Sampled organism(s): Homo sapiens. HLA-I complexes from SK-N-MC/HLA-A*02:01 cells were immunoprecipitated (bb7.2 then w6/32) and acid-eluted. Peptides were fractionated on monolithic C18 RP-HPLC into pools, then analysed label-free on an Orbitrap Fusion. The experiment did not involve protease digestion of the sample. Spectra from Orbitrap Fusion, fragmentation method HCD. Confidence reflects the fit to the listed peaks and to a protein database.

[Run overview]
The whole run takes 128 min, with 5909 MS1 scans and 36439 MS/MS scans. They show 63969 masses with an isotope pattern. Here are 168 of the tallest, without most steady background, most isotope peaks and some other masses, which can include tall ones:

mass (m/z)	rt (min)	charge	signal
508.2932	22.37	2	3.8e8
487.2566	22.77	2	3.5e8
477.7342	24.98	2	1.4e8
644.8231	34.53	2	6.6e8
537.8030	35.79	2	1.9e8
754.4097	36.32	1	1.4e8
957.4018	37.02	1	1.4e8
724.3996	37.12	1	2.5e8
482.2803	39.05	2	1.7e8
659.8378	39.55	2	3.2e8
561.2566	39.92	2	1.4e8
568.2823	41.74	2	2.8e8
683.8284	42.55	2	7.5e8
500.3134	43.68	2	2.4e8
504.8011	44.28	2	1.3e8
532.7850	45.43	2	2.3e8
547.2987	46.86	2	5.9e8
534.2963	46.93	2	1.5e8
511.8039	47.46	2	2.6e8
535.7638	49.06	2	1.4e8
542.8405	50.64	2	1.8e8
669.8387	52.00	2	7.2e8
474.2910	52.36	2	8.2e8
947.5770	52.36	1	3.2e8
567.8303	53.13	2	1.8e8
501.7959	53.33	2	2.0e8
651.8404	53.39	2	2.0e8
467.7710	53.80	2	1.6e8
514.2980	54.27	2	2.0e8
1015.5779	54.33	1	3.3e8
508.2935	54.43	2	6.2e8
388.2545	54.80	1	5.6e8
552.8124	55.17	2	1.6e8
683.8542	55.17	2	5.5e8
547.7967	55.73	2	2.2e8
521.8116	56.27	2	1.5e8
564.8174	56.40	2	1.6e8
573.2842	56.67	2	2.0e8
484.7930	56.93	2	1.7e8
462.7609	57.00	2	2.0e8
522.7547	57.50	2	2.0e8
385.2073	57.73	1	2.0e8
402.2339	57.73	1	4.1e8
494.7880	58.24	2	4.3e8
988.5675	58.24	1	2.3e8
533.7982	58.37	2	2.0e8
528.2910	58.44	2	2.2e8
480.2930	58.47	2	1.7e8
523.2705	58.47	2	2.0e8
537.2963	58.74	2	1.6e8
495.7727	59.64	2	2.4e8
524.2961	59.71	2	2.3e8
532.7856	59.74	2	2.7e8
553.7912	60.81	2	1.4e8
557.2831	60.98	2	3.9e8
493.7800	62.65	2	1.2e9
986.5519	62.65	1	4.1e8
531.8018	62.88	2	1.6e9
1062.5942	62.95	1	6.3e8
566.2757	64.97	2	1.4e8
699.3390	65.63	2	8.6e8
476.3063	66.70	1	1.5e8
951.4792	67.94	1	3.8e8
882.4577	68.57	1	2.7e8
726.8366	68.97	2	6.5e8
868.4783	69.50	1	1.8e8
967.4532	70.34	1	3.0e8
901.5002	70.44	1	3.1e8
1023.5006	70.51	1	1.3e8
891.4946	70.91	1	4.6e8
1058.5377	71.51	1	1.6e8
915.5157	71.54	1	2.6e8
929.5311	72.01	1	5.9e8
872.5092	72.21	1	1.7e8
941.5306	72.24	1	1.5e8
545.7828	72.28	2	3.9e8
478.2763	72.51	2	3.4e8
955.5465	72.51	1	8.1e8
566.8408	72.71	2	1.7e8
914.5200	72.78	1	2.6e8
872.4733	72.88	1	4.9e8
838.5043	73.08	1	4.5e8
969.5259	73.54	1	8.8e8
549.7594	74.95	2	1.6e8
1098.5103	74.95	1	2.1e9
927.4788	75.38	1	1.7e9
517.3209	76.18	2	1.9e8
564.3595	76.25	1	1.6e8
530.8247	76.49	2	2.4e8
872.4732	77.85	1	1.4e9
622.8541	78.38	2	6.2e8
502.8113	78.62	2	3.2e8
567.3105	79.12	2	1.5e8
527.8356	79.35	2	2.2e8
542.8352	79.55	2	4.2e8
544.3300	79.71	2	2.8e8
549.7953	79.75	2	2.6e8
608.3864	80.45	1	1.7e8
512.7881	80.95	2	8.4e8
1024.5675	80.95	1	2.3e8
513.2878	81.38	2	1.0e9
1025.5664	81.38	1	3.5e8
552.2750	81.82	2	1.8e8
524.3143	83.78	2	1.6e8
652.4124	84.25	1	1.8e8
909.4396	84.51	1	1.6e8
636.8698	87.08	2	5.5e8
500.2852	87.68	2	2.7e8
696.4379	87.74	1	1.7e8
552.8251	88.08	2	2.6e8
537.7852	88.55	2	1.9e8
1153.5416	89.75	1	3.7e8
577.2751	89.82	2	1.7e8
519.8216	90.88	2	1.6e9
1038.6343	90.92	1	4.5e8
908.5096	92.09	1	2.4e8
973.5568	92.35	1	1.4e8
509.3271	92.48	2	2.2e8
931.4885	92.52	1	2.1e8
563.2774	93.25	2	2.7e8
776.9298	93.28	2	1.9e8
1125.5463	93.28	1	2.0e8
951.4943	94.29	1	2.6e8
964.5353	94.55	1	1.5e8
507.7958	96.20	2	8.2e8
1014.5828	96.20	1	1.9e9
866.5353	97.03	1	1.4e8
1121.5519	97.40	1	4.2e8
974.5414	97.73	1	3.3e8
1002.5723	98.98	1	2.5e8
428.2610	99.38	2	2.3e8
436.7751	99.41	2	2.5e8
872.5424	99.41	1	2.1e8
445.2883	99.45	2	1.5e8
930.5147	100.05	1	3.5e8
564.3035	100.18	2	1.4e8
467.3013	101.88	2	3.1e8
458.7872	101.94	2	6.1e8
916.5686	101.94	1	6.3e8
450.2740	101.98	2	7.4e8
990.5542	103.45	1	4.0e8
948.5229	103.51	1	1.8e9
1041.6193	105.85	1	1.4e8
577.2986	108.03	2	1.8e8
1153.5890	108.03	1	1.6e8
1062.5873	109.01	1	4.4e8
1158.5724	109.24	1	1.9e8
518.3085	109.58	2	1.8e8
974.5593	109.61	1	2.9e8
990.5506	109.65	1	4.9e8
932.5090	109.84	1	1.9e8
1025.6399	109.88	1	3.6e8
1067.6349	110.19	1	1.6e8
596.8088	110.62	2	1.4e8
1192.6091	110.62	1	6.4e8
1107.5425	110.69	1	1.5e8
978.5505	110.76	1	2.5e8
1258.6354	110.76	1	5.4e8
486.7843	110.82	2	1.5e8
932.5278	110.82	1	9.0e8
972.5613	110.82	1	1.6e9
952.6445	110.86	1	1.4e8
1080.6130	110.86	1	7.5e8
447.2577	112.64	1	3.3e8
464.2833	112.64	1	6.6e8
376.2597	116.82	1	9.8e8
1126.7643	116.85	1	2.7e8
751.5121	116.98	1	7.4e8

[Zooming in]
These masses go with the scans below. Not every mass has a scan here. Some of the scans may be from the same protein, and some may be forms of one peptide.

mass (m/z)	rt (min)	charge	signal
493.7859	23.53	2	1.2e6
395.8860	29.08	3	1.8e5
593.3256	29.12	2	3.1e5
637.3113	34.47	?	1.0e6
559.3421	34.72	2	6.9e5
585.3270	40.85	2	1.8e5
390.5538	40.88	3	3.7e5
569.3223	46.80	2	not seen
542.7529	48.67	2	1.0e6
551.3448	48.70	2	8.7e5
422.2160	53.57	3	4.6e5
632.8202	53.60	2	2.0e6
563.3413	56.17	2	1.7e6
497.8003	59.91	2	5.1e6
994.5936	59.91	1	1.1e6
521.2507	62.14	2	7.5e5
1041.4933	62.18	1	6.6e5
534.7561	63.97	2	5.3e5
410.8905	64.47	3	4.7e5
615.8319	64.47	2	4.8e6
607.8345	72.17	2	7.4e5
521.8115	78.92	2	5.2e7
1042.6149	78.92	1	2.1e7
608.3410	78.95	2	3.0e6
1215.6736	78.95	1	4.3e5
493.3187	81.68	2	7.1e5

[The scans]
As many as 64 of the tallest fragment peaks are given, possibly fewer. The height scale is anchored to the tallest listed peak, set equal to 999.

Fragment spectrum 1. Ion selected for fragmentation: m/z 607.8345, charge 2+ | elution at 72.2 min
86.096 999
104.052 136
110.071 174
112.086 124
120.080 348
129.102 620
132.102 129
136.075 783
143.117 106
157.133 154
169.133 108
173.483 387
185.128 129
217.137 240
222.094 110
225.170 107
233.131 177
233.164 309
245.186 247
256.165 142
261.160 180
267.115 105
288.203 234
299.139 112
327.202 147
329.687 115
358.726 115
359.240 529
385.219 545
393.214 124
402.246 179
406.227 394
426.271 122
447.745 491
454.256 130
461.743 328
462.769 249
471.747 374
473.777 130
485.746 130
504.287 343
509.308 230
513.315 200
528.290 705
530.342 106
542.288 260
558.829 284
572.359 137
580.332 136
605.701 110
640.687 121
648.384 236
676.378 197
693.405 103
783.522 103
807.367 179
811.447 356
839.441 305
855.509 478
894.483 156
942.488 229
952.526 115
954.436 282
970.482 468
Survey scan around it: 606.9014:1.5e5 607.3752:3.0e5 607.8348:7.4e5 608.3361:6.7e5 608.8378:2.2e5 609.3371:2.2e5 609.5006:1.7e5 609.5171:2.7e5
Peak assignments:
- Imm-L/I, 86.096
- Imm-M, 104.052
- Imm-R-NH3, 112.086
- y1+, 132.102
- Imm-Y, 136.075
- y2+, 245.186
- b5-H2O++, 329.687
- b3+, 385.219
- b7++, 485.746
- b4+, 513.315
- b8++, 542.288
- a5+, 648.384
- b5+, 676.378
- a6+, 811.447
- b6+, 839.441
- a7+, 942.488
- b7+, 970.482
Ranked matches:
- RLDKYYMLI - 99%

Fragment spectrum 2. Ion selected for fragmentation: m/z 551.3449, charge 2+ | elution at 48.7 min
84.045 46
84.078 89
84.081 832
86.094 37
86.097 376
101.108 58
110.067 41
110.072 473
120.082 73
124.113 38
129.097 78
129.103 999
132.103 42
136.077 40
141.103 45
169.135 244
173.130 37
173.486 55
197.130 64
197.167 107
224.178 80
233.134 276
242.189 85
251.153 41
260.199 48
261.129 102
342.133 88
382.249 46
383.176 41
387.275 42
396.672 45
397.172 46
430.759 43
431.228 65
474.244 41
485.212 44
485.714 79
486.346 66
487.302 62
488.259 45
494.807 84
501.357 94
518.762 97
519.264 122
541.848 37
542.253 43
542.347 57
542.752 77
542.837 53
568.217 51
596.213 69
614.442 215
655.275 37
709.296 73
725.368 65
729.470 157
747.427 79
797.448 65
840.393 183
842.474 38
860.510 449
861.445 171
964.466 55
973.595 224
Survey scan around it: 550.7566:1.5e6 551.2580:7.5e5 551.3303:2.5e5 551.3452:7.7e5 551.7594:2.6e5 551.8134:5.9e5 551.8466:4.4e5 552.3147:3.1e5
Peak assignments:
- Imm-K-NH3, 84.081
- Imm-L/I, 86.097
- a1+, 101.108
- y1+, 132.103
- b2-H2O+, 224.178
- b2+, 242.189
- y3+, 387.275
- y7++, 430.759
- int. MDKV, 474.244
- y4+, 486.346
- y8++, 487.302
- b4+, 488.259
- prec-H2O++, 542.347
- prec-NH3++, 542.837
- y5+, 614.442
- y6+, 729.470
- y7+, 860.510
- y8+, 973.595
Ranked matches:
- KLMDKVVRL - 99%

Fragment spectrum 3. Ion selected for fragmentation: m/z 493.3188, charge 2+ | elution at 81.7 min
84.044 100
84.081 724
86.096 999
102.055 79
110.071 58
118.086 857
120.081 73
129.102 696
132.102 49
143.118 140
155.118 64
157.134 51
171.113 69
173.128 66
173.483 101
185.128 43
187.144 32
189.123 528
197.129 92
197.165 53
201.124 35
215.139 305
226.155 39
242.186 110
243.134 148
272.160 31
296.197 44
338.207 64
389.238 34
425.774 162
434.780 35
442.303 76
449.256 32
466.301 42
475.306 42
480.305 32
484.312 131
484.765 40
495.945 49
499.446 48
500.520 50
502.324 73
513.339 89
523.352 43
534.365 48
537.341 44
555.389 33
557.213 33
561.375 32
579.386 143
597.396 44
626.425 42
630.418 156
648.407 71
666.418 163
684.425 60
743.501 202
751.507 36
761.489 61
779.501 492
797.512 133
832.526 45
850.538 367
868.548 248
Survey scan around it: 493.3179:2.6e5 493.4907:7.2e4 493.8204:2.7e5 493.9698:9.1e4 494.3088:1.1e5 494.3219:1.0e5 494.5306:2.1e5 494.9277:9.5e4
Peak assignments:
- Imm-E-H2O, 84.044
- Imm-K-NH3, 84.081
- Imm-L/I, 86.096
- a1+, 102.055
- y1+, 118.086
- int. IA-CO, 157.134
- y2-H2O+, 171.113
- int. IS-CO, 173.128
- int. IA, 185.128
- y2+, 189.123
- int. IS, 201.124
- a2+, 215.139
- int. LK, 242.186
- b2+, 243.134
- int. SIA, 272.160
- b3-H2O+, 338.207
- y4+, 389.238
- b8-H2O++, 425.774
- b8++, 434.780
- int. LKIS, 442.303
- b4-H2O+, 466.301
- b4+, 484.312
- y5+, 502.324
- b5-H2O+, 579.386
- b5+, 597.396
- y6+, 630.418
- b6-H2O+, 666.418
- b6+, 684.425
- y7+, 743.501
- b7-H2O+, 779.501
- b7+, 797.512
- b8-H2O+, 850.538
- b8+, 868.548
Ranked matches:
- ELLKISIAV - 99%

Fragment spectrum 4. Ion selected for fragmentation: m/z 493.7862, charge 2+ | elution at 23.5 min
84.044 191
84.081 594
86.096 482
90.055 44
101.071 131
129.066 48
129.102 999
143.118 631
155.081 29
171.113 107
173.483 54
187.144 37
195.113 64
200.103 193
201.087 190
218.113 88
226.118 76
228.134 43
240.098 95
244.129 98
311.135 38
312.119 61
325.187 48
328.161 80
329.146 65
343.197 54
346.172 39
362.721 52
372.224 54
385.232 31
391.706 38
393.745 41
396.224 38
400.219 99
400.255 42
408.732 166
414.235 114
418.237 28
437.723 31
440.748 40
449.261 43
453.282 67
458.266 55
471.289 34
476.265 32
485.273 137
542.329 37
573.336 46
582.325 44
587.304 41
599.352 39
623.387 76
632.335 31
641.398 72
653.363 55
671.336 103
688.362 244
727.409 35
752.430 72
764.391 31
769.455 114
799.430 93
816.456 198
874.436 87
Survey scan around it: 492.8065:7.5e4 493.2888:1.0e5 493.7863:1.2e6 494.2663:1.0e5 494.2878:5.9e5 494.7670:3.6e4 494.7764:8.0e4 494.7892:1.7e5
Peak assignments:
- Imm-Q-NH3, 84.044
- Imm-K-NH3, 84.081
- Imm-L/I, 86.096
- y1+, 90.055
- Imm-Q, 101.071
- a2+, 143.118
- b2+, 171.113
- y2-H2O+, 200.103
- y2-NH3+, 201.087
- y2+, 218.113
- int. VQ, 228.134
- int. KD, 244.129
- y3-H2O+, 328.161
- y3-NH3+, 329.146
- int. DKV, 343.197
- y3+, 346.172
- int. KDK, 372.224
- b7++, 385.232
- b4-H2O+, 396.224
- y7-NH3++, 400.219
- y7++, 408.732
- b4+, 414.235
- b8-NH3++, 440.748
- b8++, 449.261
- int. KDKV, 471.289
- prec-NH3++, 485.273
- b5+, 542.329
- y5+, 573.336
- b6-H2O+, 623.387
- b6+, 641.398
- y6-NH3+, 671.336
- y6+, 688.362
- b7-NH3+, 752.430
- b7+, 769.455
- y7-NH3+, 799.430
- y7+, 816.456
Ranked matches:
- GLKDKVQQA - 99%

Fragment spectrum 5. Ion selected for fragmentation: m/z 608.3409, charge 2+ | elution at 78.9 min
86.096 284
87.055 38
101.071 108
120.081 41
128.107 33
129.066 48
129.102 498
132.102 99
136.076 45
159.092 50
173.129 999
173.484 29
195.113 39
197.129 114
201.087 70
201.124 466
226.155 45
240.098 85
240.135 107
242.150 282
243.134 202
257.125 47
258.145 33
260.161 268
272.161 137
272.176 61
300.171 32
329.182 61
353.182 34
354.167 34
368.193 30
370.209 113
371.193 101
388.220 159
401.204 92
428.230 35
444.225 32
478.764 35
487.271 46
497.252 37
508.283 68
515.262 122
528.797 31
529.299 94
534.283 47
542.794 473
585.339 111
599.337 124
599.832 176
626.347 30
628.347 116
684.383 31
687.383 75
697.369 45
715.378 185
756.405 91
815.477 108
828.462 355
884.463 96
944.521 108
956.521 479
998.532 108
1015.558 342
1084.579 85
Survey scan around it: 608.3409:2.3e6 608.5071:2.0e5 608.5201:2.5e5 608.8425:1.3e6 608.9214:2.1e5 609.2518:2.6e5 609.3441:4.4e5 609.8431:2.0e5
Peak assignments:
- Imm-L/I, 86.096
- Imm-Q, 101.071
- y1+, 132.102
- Imm-W, 159.092
- a2+, 173.129
- int. AE, 201.087
- b2+, 201.124
- int. EK-H2O, 240.135
- y2-H2O+, 242.150
- y2-NH3+, 243.134
- int. QQ, 257.125
- int. EK, 258.145
- y2+, 260.161
- b3+, 272.161
- int. WI-CO, 272.176
- int. WI, 300.171
- int. AEK, 329.182
- y3-H2O+, 370.209
- y3-NH3+, 371.193
- y3+, 388.220
- b4+, 401.204
- int. WIQ, 428.230
- int. EKW, 444.225
- b8++, 478.764
- y8++, 508.283
- int. AEKW, 515.262
- b5+, 529.299
- b9-NH3++, 534.283
- b9++, 542.794
- prec-H2O++, 599.337
- prec-NH3++, 599.832
- y5+, 687.383
- b6-H2O+, 697.369
- b6+, 715.378
- y6+, 815.477
- b7+, 828.462
- y7+, 944.521
- b8+, 956.521
- y8-NH3+, 998.532
- y8+, 1015.558
- b9+, 1084.579
Ranked matches:
- SLAEKWIQQI - 99%

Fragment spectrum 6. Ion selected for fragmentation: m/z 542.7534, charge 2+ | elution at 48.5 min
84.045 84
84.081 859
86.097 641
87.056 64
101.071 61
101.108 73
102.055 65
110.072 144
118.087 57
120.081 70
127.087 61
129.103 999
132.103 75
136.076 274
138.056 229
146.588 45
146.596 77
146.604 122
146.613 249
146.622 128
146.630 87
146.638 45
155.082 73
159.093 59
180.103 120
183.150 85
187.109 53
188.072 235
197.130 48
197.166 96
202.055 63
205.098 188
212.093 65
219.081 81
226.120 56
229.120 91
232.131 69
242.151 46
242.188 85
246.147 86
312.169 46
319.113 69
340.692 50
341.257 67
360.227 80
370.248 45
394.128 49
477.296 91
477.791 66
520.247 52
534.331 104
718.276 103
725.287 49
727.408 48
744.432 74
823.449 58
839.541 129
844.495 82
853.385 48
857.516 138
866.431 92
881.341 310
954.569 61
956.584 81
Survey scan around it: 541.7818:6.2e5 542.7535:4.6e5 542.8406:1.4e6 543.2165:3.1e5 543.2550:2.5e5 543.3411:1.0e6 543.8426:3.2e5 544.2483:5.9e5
Peak assignments:
- Imm-K-NH3, 84.081
- Imm-L/I, 86.097
- Imm-N, 87.056
- Imm-K, 101.108
- y1+, 118.087
- Imm-Y, 136.076
- b2-CH4SO+, 155.082
- b2+, 219.081
- y2+, 232.131
- y3+, 360.227
- b6+, 725.287
- b7+, 853.385
- y7+, 866.431
Ranked matches:
- AM(ox)DDYLKNV - 99%

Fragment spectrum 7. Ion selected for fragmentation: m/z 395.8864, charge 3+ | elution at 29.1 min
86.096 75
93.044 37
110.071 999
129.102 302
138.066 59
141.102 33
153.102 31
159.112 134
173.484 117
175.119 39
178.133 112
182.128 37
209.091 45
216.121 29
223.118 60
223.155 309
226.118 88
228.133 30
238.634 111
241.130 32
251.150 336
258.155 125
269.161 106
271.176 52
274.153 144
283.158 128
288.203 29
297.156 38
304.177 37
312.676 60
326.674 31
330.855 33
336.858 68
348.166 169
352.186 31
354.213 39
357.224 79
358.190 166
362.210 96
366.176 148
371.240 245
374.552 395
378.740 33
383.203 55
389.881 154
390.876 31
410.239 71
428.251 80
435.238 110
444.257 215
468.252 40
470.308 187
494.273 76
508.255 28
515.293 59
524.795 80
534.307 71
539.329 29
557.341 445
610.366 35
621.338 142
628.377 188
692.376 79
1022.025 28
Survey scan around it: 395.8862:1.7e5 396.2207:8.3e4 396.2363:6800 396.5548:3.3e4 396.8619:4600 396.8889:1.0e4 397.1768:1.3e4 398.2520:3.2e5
Peak assignments:
- Imm-L/I, 86.096
- Imm-H, 110.071
- a2+, 223.155
- b4-H2O++, 238.634
- b2+, 251.150
- y2-NH3+, 271.176
- b5-H2O++, 274.153
- b5++, 283.158
- y2+, 288.203
- b6++, 326.674
- b3-H2O+, 348.166
- b3+, 366.176
- y3-CH4SO+, 371.240
- prec-CH4SO+++, 374.552
- prec-H2O+++, 389.881
- int. LDKA, 428.251
- y3+, 435.238
- y8++, 468.252
- y4-CH4SO+, 470.308
- b4+, 494.273
- y9++, 524.795
- y4+, 534.307
- y5-CH4SO+, 557.341
- y5+, 621.338
- y6-CH4SO+, 628.377
- y6+, 692.376
Ranked matches:
- HLDKASVM(ox)RL - 99%

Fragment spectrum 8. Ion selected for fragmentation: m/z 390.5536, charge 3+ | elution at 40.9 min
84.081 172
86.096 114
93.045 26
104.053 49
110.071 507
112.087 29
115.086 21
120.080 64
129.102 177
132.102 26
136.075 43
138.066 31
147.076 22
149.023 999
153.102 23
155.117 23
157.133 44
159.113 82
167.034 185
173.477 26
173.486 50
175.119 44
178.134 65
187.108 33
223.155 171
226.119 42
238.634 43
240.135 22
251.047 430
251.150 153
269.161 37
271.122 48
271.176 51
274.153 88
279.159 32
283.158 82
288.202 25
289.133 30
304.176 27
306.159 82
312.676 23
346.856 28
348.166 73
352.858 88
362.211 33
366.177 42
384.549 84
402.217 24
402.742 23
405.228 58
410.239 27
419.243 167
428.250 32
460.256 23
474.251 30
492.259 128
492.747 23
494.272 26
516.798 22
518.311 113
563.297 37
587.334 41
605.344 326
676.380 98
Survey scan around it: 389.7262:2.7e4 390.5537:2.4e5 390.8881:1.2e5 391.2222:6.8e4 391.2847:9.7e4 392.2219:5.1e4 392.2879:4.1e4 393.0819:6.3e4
Compared with scan 7, this peptide measures about 16.00 Da lighter. The peaks in common include that scan's b2+, b3+, b4+, b5++ and y2+. Shifted by that mass, divided by the ion's charge: that scan's y3+ to 419.243, y4+ to 518.311, y5+ to 605.344, y6+ to 676.380, y8++ to 460.256.
Peak assignments:
- Imm-K-NH3, 84.081
- Imm-L/I, 86.096
- Imm-M, 104.053
- Imm-H, 110.071
- Imm-R-NH3, 112.087
- y1+, 132.102
- int. SV-CO, 159.113
- int. SV, 187.108
- a2+, 223.155
- b4-H2O++, 238.634
- b2+, 251.150
- y2-NH3+, 271.176
- b5-H2O++, 274.153
- b5++, 283.158
- y2+, 288.202
- b3-H2O+, 348.166
- b3+, 366.177
- prec-H2O+++, 384.549
- y3-NH3+, 402.217
- y7++, 402.742
- y3+, 419.243
- int. LDKA, 428.250
- y8++, 460.256
- int. SVMR, 474.251
- b4+, 494.272
- y9++, 516.798
- y4+, 518.311
- y5-H2O+, 587.334
- y5+, 605.344
- y6+, 676.380
Ranked matches:
- HLDKASVMRL - 99%

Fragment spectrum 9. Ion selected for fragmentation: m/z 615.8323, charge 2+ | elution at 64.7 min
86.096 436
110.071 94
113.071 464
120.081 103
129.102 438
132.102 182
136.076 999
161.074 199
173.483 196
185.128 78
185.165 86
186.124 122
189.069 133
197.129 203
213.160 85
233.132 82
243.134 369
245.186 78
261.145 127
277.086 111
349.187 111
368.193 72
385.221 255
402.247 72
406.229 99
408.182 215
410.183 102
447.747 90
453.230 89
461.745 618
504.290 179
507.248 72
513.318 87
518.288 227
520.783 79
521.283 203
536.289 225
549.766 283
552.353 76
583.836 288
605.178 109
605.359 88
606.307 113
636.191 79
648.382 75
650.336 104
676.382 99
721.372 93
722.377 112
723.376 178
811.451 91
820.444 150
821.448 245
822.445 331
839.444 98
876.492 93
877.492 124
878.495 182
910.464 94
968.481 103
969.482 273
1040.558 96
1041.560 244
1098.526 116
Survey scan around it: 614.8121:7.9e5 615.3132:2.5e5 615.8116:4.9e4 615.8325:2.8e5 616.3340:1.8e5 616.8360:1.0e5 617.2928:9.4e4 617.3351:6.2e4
Compared with scan 1, this peptide measures about 16.00 Da heavier. Recurring here: scan 1's b3+, b4+, b5+, b6+, y1+ and y2+.
Peak assignments:
- Imm-L/I, 86.096
- y1+, 132.102
- Imm-Y, 136.076
- y2+, 245.186
- b3-NH3+, 368.193
- b3+, 385.221
- b4+, 513.318
- prec-CH4SO++, 583.836
- a5+, 648.382
- b5+, 676.382
- a6+, 811.451
- b6+, 839.444
- b7-H2O+, 968.481
Ranked matches:
- RLDKYYM(ox)LI - 99%
Probably co-isolated: GMYGKIAVM(ox)EL (2+, m/z 614.31): b2+ 189.069, y2+ 261.145, y3+ 408.182, y4+ 507.248, b6+ 650.336, b7+ 721.372, b8+ 820.444, y8+ 876.492

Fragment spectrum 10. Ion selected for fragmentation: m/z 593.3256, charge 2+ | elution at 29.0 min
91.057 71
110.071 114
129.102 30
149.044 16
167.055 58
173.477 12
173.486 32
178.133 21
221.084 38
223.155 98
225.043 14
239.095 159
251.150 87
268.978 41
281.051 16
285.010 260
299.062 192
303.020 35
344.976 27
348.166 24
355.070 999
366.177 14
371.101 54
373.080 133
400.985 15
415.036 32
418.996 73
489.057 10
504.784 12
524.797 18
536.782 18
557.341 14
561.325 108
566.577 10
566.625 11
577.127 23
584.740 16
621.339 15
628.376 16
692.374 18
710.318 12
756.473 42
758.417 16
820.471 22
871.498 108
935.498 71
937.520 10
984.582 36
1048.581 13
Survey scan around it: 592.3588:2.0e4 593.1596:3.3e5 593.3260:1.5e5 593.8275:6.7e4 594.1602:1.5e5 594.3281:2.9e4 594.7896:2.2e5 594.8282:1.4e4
Same neutral mass as scan 7, at another charge and at about the same time. Recurring here: scan 7's b2+, b3+, y5+, y6+ and y9++.
Peak assignments:
- Imm-H, 110.071
- a2+, 223.155
- b2+, 251.150
- b3-H2O+, 348.166
- b3+, 366.177
- y9++, 524.797
- y5-CH4SO+, 557.341
- prec-CH4SO++, 561.325
- y5+, 621.339
- y6-CH4SO+, 628.376
- y6+, 692.374
- y7-CH4SO+, 756.473
- y7+, 820.471
- y8-CH4SO+, 871.498
- y8+, 935.498
- y9-CH4SO+, 984.582
- y9+, 1048.581
Ranked matches:
- HLDKASVM(ox)RL - 99%

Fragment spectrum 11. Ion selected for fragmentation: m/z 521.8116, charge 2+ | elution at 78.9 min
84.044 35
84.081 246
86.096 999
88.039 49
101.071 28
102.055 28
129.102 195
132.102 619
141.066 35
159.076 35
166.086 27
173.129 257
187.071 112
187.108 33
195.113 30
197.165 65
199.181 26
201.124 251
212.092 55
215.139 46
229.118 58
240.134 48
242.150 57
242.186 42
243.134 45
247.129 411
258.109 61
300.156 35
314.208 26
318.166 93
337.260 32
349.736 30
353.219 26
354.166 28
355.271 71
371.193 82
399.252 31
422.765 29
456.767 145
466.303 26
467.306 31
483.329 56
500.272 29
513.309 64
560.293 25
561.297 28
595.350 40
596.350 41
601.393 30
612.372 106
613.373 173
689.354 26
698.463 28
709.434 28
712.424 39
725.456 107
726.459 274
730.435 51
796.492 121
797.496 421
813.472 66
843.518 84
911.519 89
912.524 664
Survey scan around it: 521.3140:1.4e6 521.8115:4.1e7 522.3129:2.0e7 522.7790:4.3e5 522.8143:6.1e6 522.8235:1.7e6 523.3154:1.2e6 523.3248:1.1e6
Peak assignments:
- Imm-E-H2O, 84.044
- Imm-K-NH3, 84.081
- Imm-L/I, 86.096
- Imm-D, 88.039
- Imm-Q, 101.071
- Imm-E, 102.055
- y1+, 132.102
- int. AD-CO, 159.076
- int. AD, 187.071
- int. EI-CO, 215.139
- y2-H2O+, 229.118
- int. LQ, 242.150
- b2+, 242.186
- int. EI, 243.134
- y2+, 247.129
- int. QE, 258.109
- y3-H2O+, 300.156
- y3+, 318.166
- b3-H2O+, 337.260
- b3+, 355.271
- int. LQE, 371.193
- b4-NH3+, 466.303
- b4+, 483.329
- y5+, 560.293
- b5-NH3+, 595.350
- b5+, 612.372
- b6+, 725.456
- b7+, 796.492
- b8+, 911.519
Ranked matches:
- KLLQEIADL - 99%
Probably co-isolated: SLLEEKLVL (2+, m/z 522.32): b2+ 201.124, b3+ 314.208, y5+ 601.393, y6+ 730.435, b7+ 813.472, y7+ 843.518

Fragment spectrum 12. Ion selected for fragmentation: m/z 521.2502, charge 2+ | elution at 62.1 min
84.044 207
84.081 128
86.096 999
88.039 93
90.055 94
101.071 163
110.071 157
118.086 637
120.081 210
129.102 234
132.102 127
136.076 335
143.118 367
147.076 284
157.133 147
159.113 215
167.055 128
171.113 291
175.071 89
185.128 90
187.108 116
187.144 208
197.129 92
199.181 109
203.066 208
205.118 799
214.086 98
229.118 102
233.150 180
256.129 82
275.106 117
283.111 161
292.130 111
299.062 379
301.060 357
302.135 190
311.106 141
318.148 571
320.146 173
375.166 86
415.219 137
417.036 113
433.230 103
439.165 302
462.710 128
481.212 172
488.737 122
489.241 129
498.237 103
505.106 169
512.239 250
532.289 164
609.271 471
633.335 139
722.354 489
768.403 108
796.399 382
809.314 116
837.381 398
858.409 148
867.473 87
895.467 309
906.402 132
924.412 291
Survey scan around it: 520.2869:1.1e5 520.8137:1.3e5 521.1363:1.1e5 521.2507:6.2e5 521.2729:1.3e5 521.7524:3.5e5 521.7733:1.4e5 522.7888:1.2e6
Peak assignments:
- Imm-Q-NH3, 84.044
- Imm-L/I, 86.096
- Imm-D, 88.039
- Imm-Q, 101.071
- y1+, 118.086
- Imm-Y, 136.076
- a2+, 143.118
- b2+, 171.113
- int. DS-CO, 175.071
- y2-H2O+, 187.108
- int. DS, 203.066
- y2+, 205.118
- int. ID, 229.118
- int. M(ox)Y-CO, 283.111
- int. YQ, 292.130
- y3-H2O+, 302.135
- int. M(ox)Y, 311.106
- b3+, 318.148
- y3+, 320.146
- y4-H2O+, 415.219
- y4+, 433.230
- int. M(ox)YQ, 439.165
- b4+, 481.212
- prec-H2O++, 512.239
- b5+, 609.271
- b6+, 722.354
- b7+, 837.381
- b8-H2O+, 906.402
- b8+, 924.412
Ranked matches:
- AVM(ox)YQIDSV - 99%

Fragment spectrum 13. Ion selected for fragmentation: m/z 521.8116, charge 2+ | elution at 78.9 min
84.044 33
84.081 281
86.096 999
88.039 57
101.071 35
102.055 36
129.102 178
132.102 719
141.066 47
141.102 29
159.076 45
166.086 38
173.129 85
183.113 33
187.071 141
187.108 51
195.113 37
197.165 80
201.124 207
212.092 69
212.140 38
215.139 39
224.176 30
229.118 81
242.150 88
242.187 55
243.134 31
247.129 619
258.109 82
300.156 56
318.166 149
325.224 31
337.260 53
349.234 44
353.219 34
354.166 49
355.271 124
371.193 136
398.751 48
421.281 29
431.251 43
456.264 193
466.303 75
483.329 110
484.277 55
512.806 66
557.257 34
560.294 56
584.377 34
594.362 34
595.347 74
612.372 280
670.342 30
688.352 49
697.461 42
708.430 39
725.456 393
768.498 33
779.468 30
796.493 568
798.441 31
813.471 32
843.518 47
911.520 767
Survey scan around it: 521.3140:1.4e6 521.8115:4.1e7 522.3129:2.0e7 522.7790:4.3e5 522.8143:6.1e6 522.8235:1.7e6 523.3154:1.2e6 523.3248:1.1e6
The same precursor as scan 11 and at about the same time. Shared peaks include scan 11's b5+, b6+, b7+, b8+, y1+, y2+, y3+ and y5+.
Peak assignments:
- Imm-E-H2O, 84.044
- Imm-K-NH3, 84.081
- Imm-L/I, 86.096
- Imm-D, 88.039
- Imm-Q, 101.071
- Imm-E, 102.055
- y1+, 132.102
- int. AD-CO, 159.076
- int. AD, 187.071
- int. EI-CO, 215.139
- b2-H2O+, 224.176
- y2-H2O+, 229.118
- int. LQ, 242.150
- b2+, 242.187
- int. EI, 243.134
- y2+, 247.129
- int. QE, 258.109
- y3-H2O+, 300.156
- y3+, 318.166
- b3-H2O+, 337.260
- b3+, 355.271
- int. LQE, 371.193
- b7++, 398.751
- y4+, 431.251
- b8++, 456.264
- b4-NH3+, 466.303
- b4+, 483.329
- int. LLQE, 484.277
- prec-H2O++, 512.806
- y5+, 560.294
- a5+, 584.377
- b5-H2O+, 594.362
- b5-NH3+, 595.347
- b5+, 612.372
- y6-H2O+, 670.342
- y6+, 688.352
- a6+, 697.461
- b6-NH3+, 708.430
- b6+, 725.456
- a7+, 768.498
- b7-NH3+, 779.468
- b7+, 796.493
- b8+, 911.520
Ranked matches:
- KLLQEIADL - 99%

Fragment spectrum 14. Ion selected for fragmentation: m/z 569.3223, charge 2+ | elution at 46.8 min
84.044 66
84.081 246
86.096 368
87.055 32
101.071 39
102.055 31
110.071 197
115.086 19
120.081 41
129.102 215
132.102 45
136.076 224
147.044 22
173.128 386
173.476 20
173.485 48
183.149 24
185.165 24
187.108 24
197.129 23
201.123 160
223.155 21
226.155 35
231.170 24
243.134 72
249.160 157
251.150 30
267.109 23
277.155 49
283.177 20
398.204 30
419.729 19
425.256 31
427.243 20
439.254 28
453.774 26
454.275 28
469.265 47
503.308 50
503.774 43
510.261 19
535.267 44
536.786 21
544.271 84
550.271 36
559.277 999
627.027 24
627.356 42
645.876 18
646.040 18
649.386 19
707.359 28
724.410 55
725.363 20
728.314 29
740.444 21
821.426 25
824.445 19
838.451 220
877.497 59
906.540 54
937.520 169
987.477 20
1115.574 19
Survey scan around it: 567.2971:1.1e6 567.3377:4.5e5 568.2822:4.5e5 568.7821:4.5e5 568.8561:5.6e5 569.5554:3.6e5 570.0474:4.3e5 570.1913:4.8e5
Peak assignments:
- Imm-E-H2O, 84.044
- Imm-L/I, 86.096
- Imm-N, 87.055
- Imm-E, 102.055
- Imm-H, 110.071
- y1+, 132.102
- a2+, 173.128
- b2+, 201.123
- y2-H2O+, 243.134
- y3+, 398.204
- y7++, 419.729
- int. VNGR, 427.243
- b8++, 439.254
- y8++, 469.265
- b9++, 503.774
- b6+, 627.356
- y5-H2O+, 649.386
- y6+, 724.410
- b7+, 740.444
- y7-NH3+, 821.426
- y7+, 838.451
- b8+, 877.497
- y8+, 937.520
Ranked matches:
- SLVNGRLHEL - 99%

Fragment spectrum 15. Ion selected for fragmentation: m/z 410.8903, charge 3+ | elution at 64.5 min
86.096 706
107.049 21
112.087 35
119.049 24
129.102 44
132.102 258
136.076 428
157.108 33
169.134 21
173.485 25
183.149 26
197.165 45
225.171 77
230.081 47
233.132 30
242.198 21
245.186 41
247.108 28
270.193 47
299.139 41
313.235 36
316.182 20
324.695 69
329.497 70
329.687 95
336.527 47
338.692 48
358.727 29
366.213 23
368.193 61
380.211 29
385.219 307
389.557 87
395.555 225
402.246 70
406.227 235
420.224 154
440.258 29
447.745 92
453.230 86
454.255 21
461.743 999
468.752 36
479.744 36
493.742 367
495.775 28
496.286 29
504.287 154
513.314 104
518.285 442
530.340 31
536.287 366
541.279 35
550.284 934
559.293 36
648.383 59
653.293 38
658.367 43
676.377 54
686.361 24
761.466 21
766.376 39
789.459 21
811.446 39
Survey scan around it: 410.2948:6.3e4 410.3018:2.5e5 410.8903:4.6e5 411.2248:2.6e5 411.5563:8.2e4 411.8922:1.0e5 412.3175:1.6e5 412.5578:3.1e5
Same neutral mass as scan 9, in a different charge state and at about the same time. Shared peaks include that scan's b3+, b4+, b5+, y1+ and y2+.
Peak assignments:
- Imm-L/I, 86.096
- Imm-R-NH3, 112.087
- y1+, 132.102
- Imm-Y, 136.076
- a2+, 242.198
- y2+, 245.186
- b2+, 270.193
- b5-H2O++, 329.687
- b5++, 338.692
- b3-NH3+, 368.193
- b3+, 385.219
- prec-CH4SO+++, 389.557
- b6++, 420.224
- b7++, 493.742
- b4-NH3+, 496.286
- b4+, 513.314
- b8-H2O++, 541.279
- b8++, 550.284
- a5+, 648.383
- b5-H2O+, 658.367
- b5+, 676.377
Ranked matches:
- RLDKYYM(ox)LI - 99%

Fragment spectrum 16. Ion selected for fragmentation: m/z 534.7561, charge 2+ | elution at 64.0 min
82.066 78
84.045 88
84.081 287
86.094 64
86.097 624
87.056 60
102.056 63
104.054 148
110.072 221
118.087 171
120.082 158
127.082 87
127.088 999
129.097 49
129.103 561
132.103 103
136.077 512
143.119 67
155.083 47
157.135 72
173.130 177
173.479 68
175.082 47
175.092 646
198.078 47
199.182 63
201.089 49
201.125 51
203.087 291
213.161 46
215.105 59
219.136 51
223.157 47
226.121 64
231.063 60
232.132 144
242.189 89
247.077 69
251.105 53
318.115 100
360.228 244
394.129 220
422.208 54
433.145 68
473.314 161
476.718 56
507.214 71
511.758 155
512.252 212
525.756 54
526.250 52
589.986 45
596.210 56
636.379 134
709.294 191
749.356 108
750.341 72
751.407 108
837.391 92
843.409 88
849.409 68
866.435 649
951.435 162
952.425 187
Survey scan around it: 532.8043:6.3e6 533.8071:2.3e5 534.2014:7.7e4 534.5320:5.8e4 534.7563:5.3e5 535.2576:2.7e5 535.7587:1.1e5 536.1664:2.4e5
Against scan 6, this peptide measures about 15.99 Da lighter. The peaks in common include scan 6's y1+, y2+, y3+ and y7+. Shifted by that mass: that scan's b2+ to 203.087, b6+ to 709.294, b7+ to 837.391.
Peak assignments:
- Imm-K-NH3, 84.081
- Imm-L/I, 86.097
- Imm-N, 87.056
- Imm-M, 104.054
- y1+, 118.087
- Imm-Y, 136.077
- a2+, 175.092
- b2+, 203.087
- y2-NH3+, 215.105
- int. DD, 231.063
- y2+, 232.132
- int. LK, 242.189
- int. MD, 247.077
- b3+, 318.115
- y3+, 360.228
- int. DDY, 394.129
- b4+, 433.145
- y4+, 473.314
- int. DDYL, 507.214
- prec-H2O++, 525.756
- prec-NH3++, 526.250
- b5+, 596.210
- y5+, 636.379
- b6+, 709.294
- y6+, 751.407
- b7+, 837.391
- y7-NH3+, 849.409
- y7+, 866.435
- b8+, 951.435
Ranked matches:
- AMDDYLKNV - 99%

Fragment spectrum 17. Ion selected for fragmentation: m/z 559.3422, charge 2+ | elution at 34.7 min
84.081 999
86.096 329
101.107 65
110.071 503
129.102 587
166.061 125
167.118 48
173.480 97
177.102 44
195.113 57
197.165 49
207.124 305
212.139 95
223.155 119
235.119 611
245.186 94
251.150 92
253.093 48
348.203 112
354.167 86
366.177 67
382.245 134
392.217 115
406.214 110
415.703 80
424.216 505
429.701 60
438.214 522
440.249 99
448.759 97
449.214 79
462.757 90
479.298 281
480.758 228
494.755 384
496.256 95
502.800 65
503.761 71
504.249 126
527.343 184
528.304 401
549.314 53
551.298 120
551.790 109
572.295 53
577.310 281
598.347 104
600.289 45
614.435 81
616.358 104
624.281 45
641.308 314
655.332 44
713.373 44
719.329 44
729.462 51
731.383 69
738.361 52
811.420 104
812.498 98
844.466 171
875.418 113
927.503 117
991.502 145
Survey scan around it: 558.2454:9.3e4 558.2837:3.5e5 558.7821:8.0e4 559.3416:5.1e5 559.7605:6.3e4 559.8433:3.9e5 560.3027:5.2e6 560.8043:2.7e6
Against scan 2, the neutral mass is about 15.99 Da heavier. Shared peaks include that scan's y5+ and y6+. Moved by the same mass: that scan's b4+ to 504.249.
Peak assignments:
- Imm-K-NH3, 84.081
- Imm-L/I, 86.096
- a1+, 101.107
- b4-CH4SO+, 440.249
- b4+, 504.249
- prec-CH4SO++, 527.343
- y5+, 614.435
- y6+, 729.462
- y7-CH4SO+, 812.498
Ranked matches:
- KLM(ox)DKVVRL - 90%
Probably co-isolated: KM(ox)LDHPHII (2+, m/z 560.30): y2+ 245.186, y3+ 382.245, y4+ 479.298, y5+ 616.358, b5+ 641.308, y6+ 731.383, b6+ 738.361, y7+ 844.466, b7+ 875.418, y8+ 991.502

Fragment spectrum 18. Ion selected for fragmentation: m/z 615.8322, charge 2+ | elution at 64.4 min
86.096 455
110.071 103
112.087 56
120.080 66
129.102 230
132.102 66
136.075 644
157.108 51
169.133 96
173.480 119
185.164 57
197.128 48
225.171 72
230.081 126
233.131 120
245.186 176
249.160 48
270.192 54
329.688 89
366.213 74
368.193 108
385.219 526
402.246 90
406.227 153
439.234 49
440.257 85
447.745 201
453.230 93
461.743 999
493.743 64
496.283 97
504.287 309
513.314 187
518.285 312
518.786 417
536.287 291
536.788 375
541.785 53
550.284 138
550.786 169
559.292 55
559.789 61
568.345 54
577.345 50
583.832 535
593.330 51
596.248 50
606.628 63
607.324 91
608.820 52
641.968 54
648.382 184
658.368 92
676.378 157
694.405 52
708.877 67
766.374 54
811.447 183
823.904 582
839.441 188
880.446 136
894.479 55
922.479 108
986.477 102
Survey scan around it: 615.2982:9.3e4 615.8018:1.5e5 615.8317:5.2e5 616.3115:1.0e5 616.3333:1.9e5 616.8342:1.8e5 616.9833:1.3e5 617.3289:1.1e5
The same precursor as scan 9 and at about the same time. Recurring here: that scan's b3+, b4+, b5+, b6+, y1+ and y2+.
Peak assignments:
- Imm-L/I, 86.096
- Imm-R-NH3, 112.087
- y1+, 132.102
- Imm-Y, 136.075
- y2+, 245.186
- b2+, 270.192
- b5-H2O++, 329.688
- b3-NH3+, 368.193
- b3+, 385.219
- b7++, 493.743
- b4-NH3+, 496.283
- b4+, 513.314
- b8++, 550.284
- b8++ 13C, 550.786
- prec-CH4SO++, 583.832
- prec-NH3++, 607.324
- a5+, 648.382
- b5-H2O+, 658.368
- b5+, 676.378
- a6+, 811.447
- b6+, 839.441
- b7-CH4SO+, 922.479
- b7+, 986.477
Ranked matches:
- RLDKYYM(ox)LI - 99%

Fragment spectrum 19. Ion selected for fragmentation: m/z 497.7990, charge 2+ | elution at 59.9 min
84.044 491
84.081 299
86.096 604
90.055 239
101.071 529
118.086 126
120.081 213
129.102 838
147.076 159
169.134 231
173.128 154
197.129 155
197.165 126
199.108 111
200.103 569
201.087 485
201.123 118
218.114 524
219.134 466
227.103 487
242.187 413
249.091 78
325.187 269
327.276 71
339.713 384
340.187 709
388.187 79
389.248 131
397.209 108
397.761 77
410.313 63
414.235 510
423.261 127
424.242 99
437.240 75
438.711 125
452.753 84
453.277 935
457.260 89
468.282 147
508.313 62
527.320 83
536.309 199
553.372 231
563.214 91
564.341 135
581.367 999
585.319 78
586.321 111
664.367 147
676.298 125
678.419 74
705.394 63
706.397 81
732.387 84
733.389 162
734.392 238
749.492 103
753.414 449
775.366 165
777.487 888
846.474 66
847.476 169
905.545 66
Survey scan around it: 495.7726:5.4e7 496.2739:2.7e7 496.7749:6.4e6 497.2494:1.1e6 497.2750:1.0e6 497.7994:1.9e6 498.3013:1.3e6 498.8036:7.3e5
Peak assignments:
- Imm-E-H2O, 84.044
- Imm-K-NH3, 84.081
- Imm-L/I, 86.096
- y1+, 90.055
- Imm-Q, 101.071
- int. PV-CO, 169.134
- int. PV, 197.129
- int. PE-CO, 199.108
- y2-H2O+, 200.103
- y2-NH3+, 201.087
- y2+, 218.114
- int. PE, 227.103
- b2+, 242.187
- int. PVQ, 325.187
- b6++, 339.713
- int. IPE, 340.187
- b7++, 389.248
- y4-NH3+, 397.209
- y4+, 414.235
- int. PELP, 437.240
- b8++, 453.277
- b4+, 468.282
- y5+, 527.320
- int. PELPV, 536.309
- a5+, 553.372
- b5-NH3+, 564.341
- b5+, 581.367
- int. PELPVQ, 664.367
- b6+, 678.419
- a7+, 749.492
- y7+, 753.414
- b7+, 777.487
- b8+, 905.545
Ranked matches:
- KIPELPVQA - 99%

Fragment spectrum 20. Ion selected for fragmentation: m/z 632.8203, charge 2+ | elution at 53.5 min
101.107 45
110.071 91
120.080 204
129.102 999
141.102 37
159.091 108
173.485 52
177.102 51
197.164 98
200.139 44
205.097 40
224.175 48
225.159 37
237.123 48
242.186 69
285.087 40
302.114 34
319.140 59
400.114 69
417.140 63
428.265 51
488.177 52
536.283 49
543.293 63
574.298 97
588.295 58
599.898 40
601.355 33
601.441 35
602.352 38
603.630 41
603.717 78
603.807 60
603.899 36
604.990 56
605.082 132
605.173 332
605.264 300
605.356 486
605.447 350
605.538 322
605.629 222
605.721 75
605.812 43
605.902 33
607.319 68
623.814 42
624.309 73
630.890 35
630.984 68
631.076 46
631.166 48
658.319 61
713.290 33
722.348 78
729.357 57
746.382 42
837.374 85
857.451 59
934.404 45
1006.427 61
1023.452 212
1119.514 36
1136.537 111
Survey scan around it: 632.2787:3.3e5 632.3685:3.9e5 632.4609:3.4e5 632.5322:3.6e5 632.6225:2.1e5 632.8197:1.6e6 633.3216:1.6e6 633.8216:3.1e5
Peak assignments:
- a1+, 101.107
- Imm-F, 120.080
- Imm-W, 159.091
- b2-H2O+, 224.175
- b2-NH3+, 225.159
- y2+, 237.123
- b2+, 242.186
- int. NGF, 319.140
- int. WDD, 417.140
- b3+, 428.265
- int. WDDA, 488.177
- y5+, 536.283
- b4+, 543.293
- b10++, 588.295
- y6+, 607.319
- prec-H2O++, 623.814
- prec-NH3++, 624.309
- b5+, 658.319
- y7+, 722.348
- b6+, 729.357
- y8+, 837.374
- b7+, 857.451
- y9-NH3+, 1006.427
- y9+, 1023.452
- y10-NH3+, 1119.514
- y10+, 1136.537
Ranked matches:
- KLWDDAKNGFA - 99%

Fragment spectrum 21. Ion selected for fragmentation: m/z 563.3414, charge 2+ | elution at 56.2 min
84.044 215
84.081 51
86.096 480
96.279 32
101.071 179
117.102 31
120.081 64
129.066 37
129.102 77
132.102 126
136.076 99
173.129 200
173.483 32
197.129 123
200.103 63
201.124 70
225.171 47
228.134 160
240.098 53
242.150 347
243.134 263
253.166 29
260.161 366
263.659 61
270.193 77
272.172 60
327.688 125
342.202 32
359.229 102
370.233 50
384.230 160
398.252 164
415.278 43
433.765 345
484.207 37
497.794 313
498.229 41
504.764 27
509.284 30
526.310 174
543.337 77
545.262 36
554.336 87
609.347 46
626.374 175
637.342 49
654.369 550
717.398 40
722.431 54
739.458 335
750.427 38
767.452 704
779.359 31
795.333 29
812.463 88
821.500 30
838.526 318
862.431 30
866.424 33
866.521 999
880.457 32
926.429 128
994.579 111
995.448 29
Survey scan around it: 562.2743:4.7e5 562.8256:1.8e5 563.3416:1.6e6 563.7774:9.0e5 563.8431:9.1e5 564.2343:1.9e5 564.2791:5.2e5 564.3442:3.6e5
Peak assignments:
- Imm-Q-NH3, 84.044
- Imm-L/I, 86.096
- Imm-Q, 101.071
- y1+, 132.102
- int. VQ, 228.134
- y2-H2O+, 242.150
- y2-NH3+, 243.134
- b2-NH3+, 253.166
- y2+, 260.161
- b4++, 263.659
- b2+, 270.193
- b5++, 327.688
- y3-NH3+, 342.202
- y3+, 359.229
- b6++, 384.230
- b3+, 398.252
- b7++, 433.765
- b8++, 497.794
- b4-NH3+, 509.284
- b4+, 526.310
- prec-H2O++, 554.336
- a5+, 626.374
- b5-NH3+, 637.342
- b5+, 654.369
- a6+, 739.458
- b6-NH3+, 750.427
- b6+, 767.452
- a7+, 838.526
- b7+, 866.521
- b8+, 994.579
Ranked matches:
- RIQQQIVQL - 99%

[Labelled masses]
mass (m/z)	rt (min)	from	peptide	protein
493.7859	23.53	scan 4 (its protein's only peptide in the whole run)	GLKDKVQQA	CLIP2 (rests on one peptide)
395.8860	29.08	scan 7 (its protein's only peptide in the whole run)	HLDKASVM(ox)RL	HIF1A (rests on one peptide)
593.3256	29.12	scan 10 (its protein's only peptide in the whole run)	HLDKASVM(ox)RL	HIF1A (rests on one peptide)
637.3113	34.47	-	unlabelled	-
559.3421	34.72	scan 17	KLM(ox)DKVVRL	CBLB (or a close relative)
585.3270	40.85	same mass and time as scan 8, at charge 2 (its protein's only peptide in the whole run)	HLDKASVMRL	HIF1A (rests on one peptide)
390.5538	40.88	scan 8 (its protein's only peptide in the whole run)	HLDKASVMRL	HIF1A (rests on one peptide)
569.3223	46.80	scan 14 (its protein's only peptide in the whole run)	SLVNGRLHEL	MICALL1 (rests on one peptide)
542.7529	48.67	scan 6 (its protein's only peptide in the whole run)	AM(ox)DDYLKNV	LRRK2 (rests on one peptide)
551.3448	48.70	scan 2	KLMDKVVRL	CBLB (or a close relative)
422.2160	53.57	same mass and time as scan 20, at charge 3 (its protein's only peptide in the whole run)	KLWDDAKNGFA	KANSL1L (rests on one peptide)
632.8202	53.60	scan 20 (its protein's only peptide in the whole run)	KLWDDAKNGFA	KANSL1L (rests on one peptide)
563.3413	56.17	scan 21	RIQQQIVQL	IPO8
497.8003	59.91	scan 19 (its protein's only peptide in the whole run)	KIPELPVQA	TMEM39B (rests on one peptide)
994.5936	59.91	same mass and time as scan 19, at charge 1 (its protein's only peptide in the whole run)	KIPELPVQA	TMEM39B (rests on one peptide)
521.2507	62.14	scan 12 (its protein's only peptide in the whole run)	AVM(ox)YQIDSV	KEAP1 (rests on one peptide)
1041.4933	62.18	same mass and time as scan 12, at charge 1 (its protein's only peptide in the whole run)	AVM(ox)YQIDSV	KEAP1 (rests on one peptide)
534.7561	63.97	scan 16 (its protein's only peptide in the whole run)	AMDDYLKNV	LRRK2 (rests on one peptide)
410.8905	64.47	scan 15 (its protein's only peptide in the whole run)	RLDKYYM(ox)LI	RRP1B (rests on one peptide)
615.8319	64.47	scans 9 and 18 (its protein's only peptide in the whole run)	RLDKYYM(ox)LI	RRP1B (rests on one peptide)
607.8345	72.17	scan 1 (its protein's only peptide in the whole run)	RLDKYYMLI	RRP1B (rests on one peptide)
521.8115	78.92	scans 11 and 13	KLLQEIADL	JAKMIP2
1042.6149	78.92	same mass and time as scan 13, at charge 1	KLLQEIADL	JAKMIP2
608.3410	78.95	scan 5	SLAEKWIQQI	JAKMIP2
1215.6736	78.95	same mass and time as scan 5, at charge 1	SLAEKWIQQI	JAKMIP2
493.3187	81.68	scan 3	ELLKISIAV	ZEB2

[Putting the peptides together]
- Scans 5, 11 and 13: 2 peptides of Janus kinase and microtubule-interacting protein 2 (JAKMIP2, Q96AA8). These scans cover residues 151-159 and 661-670 of its 810 residues.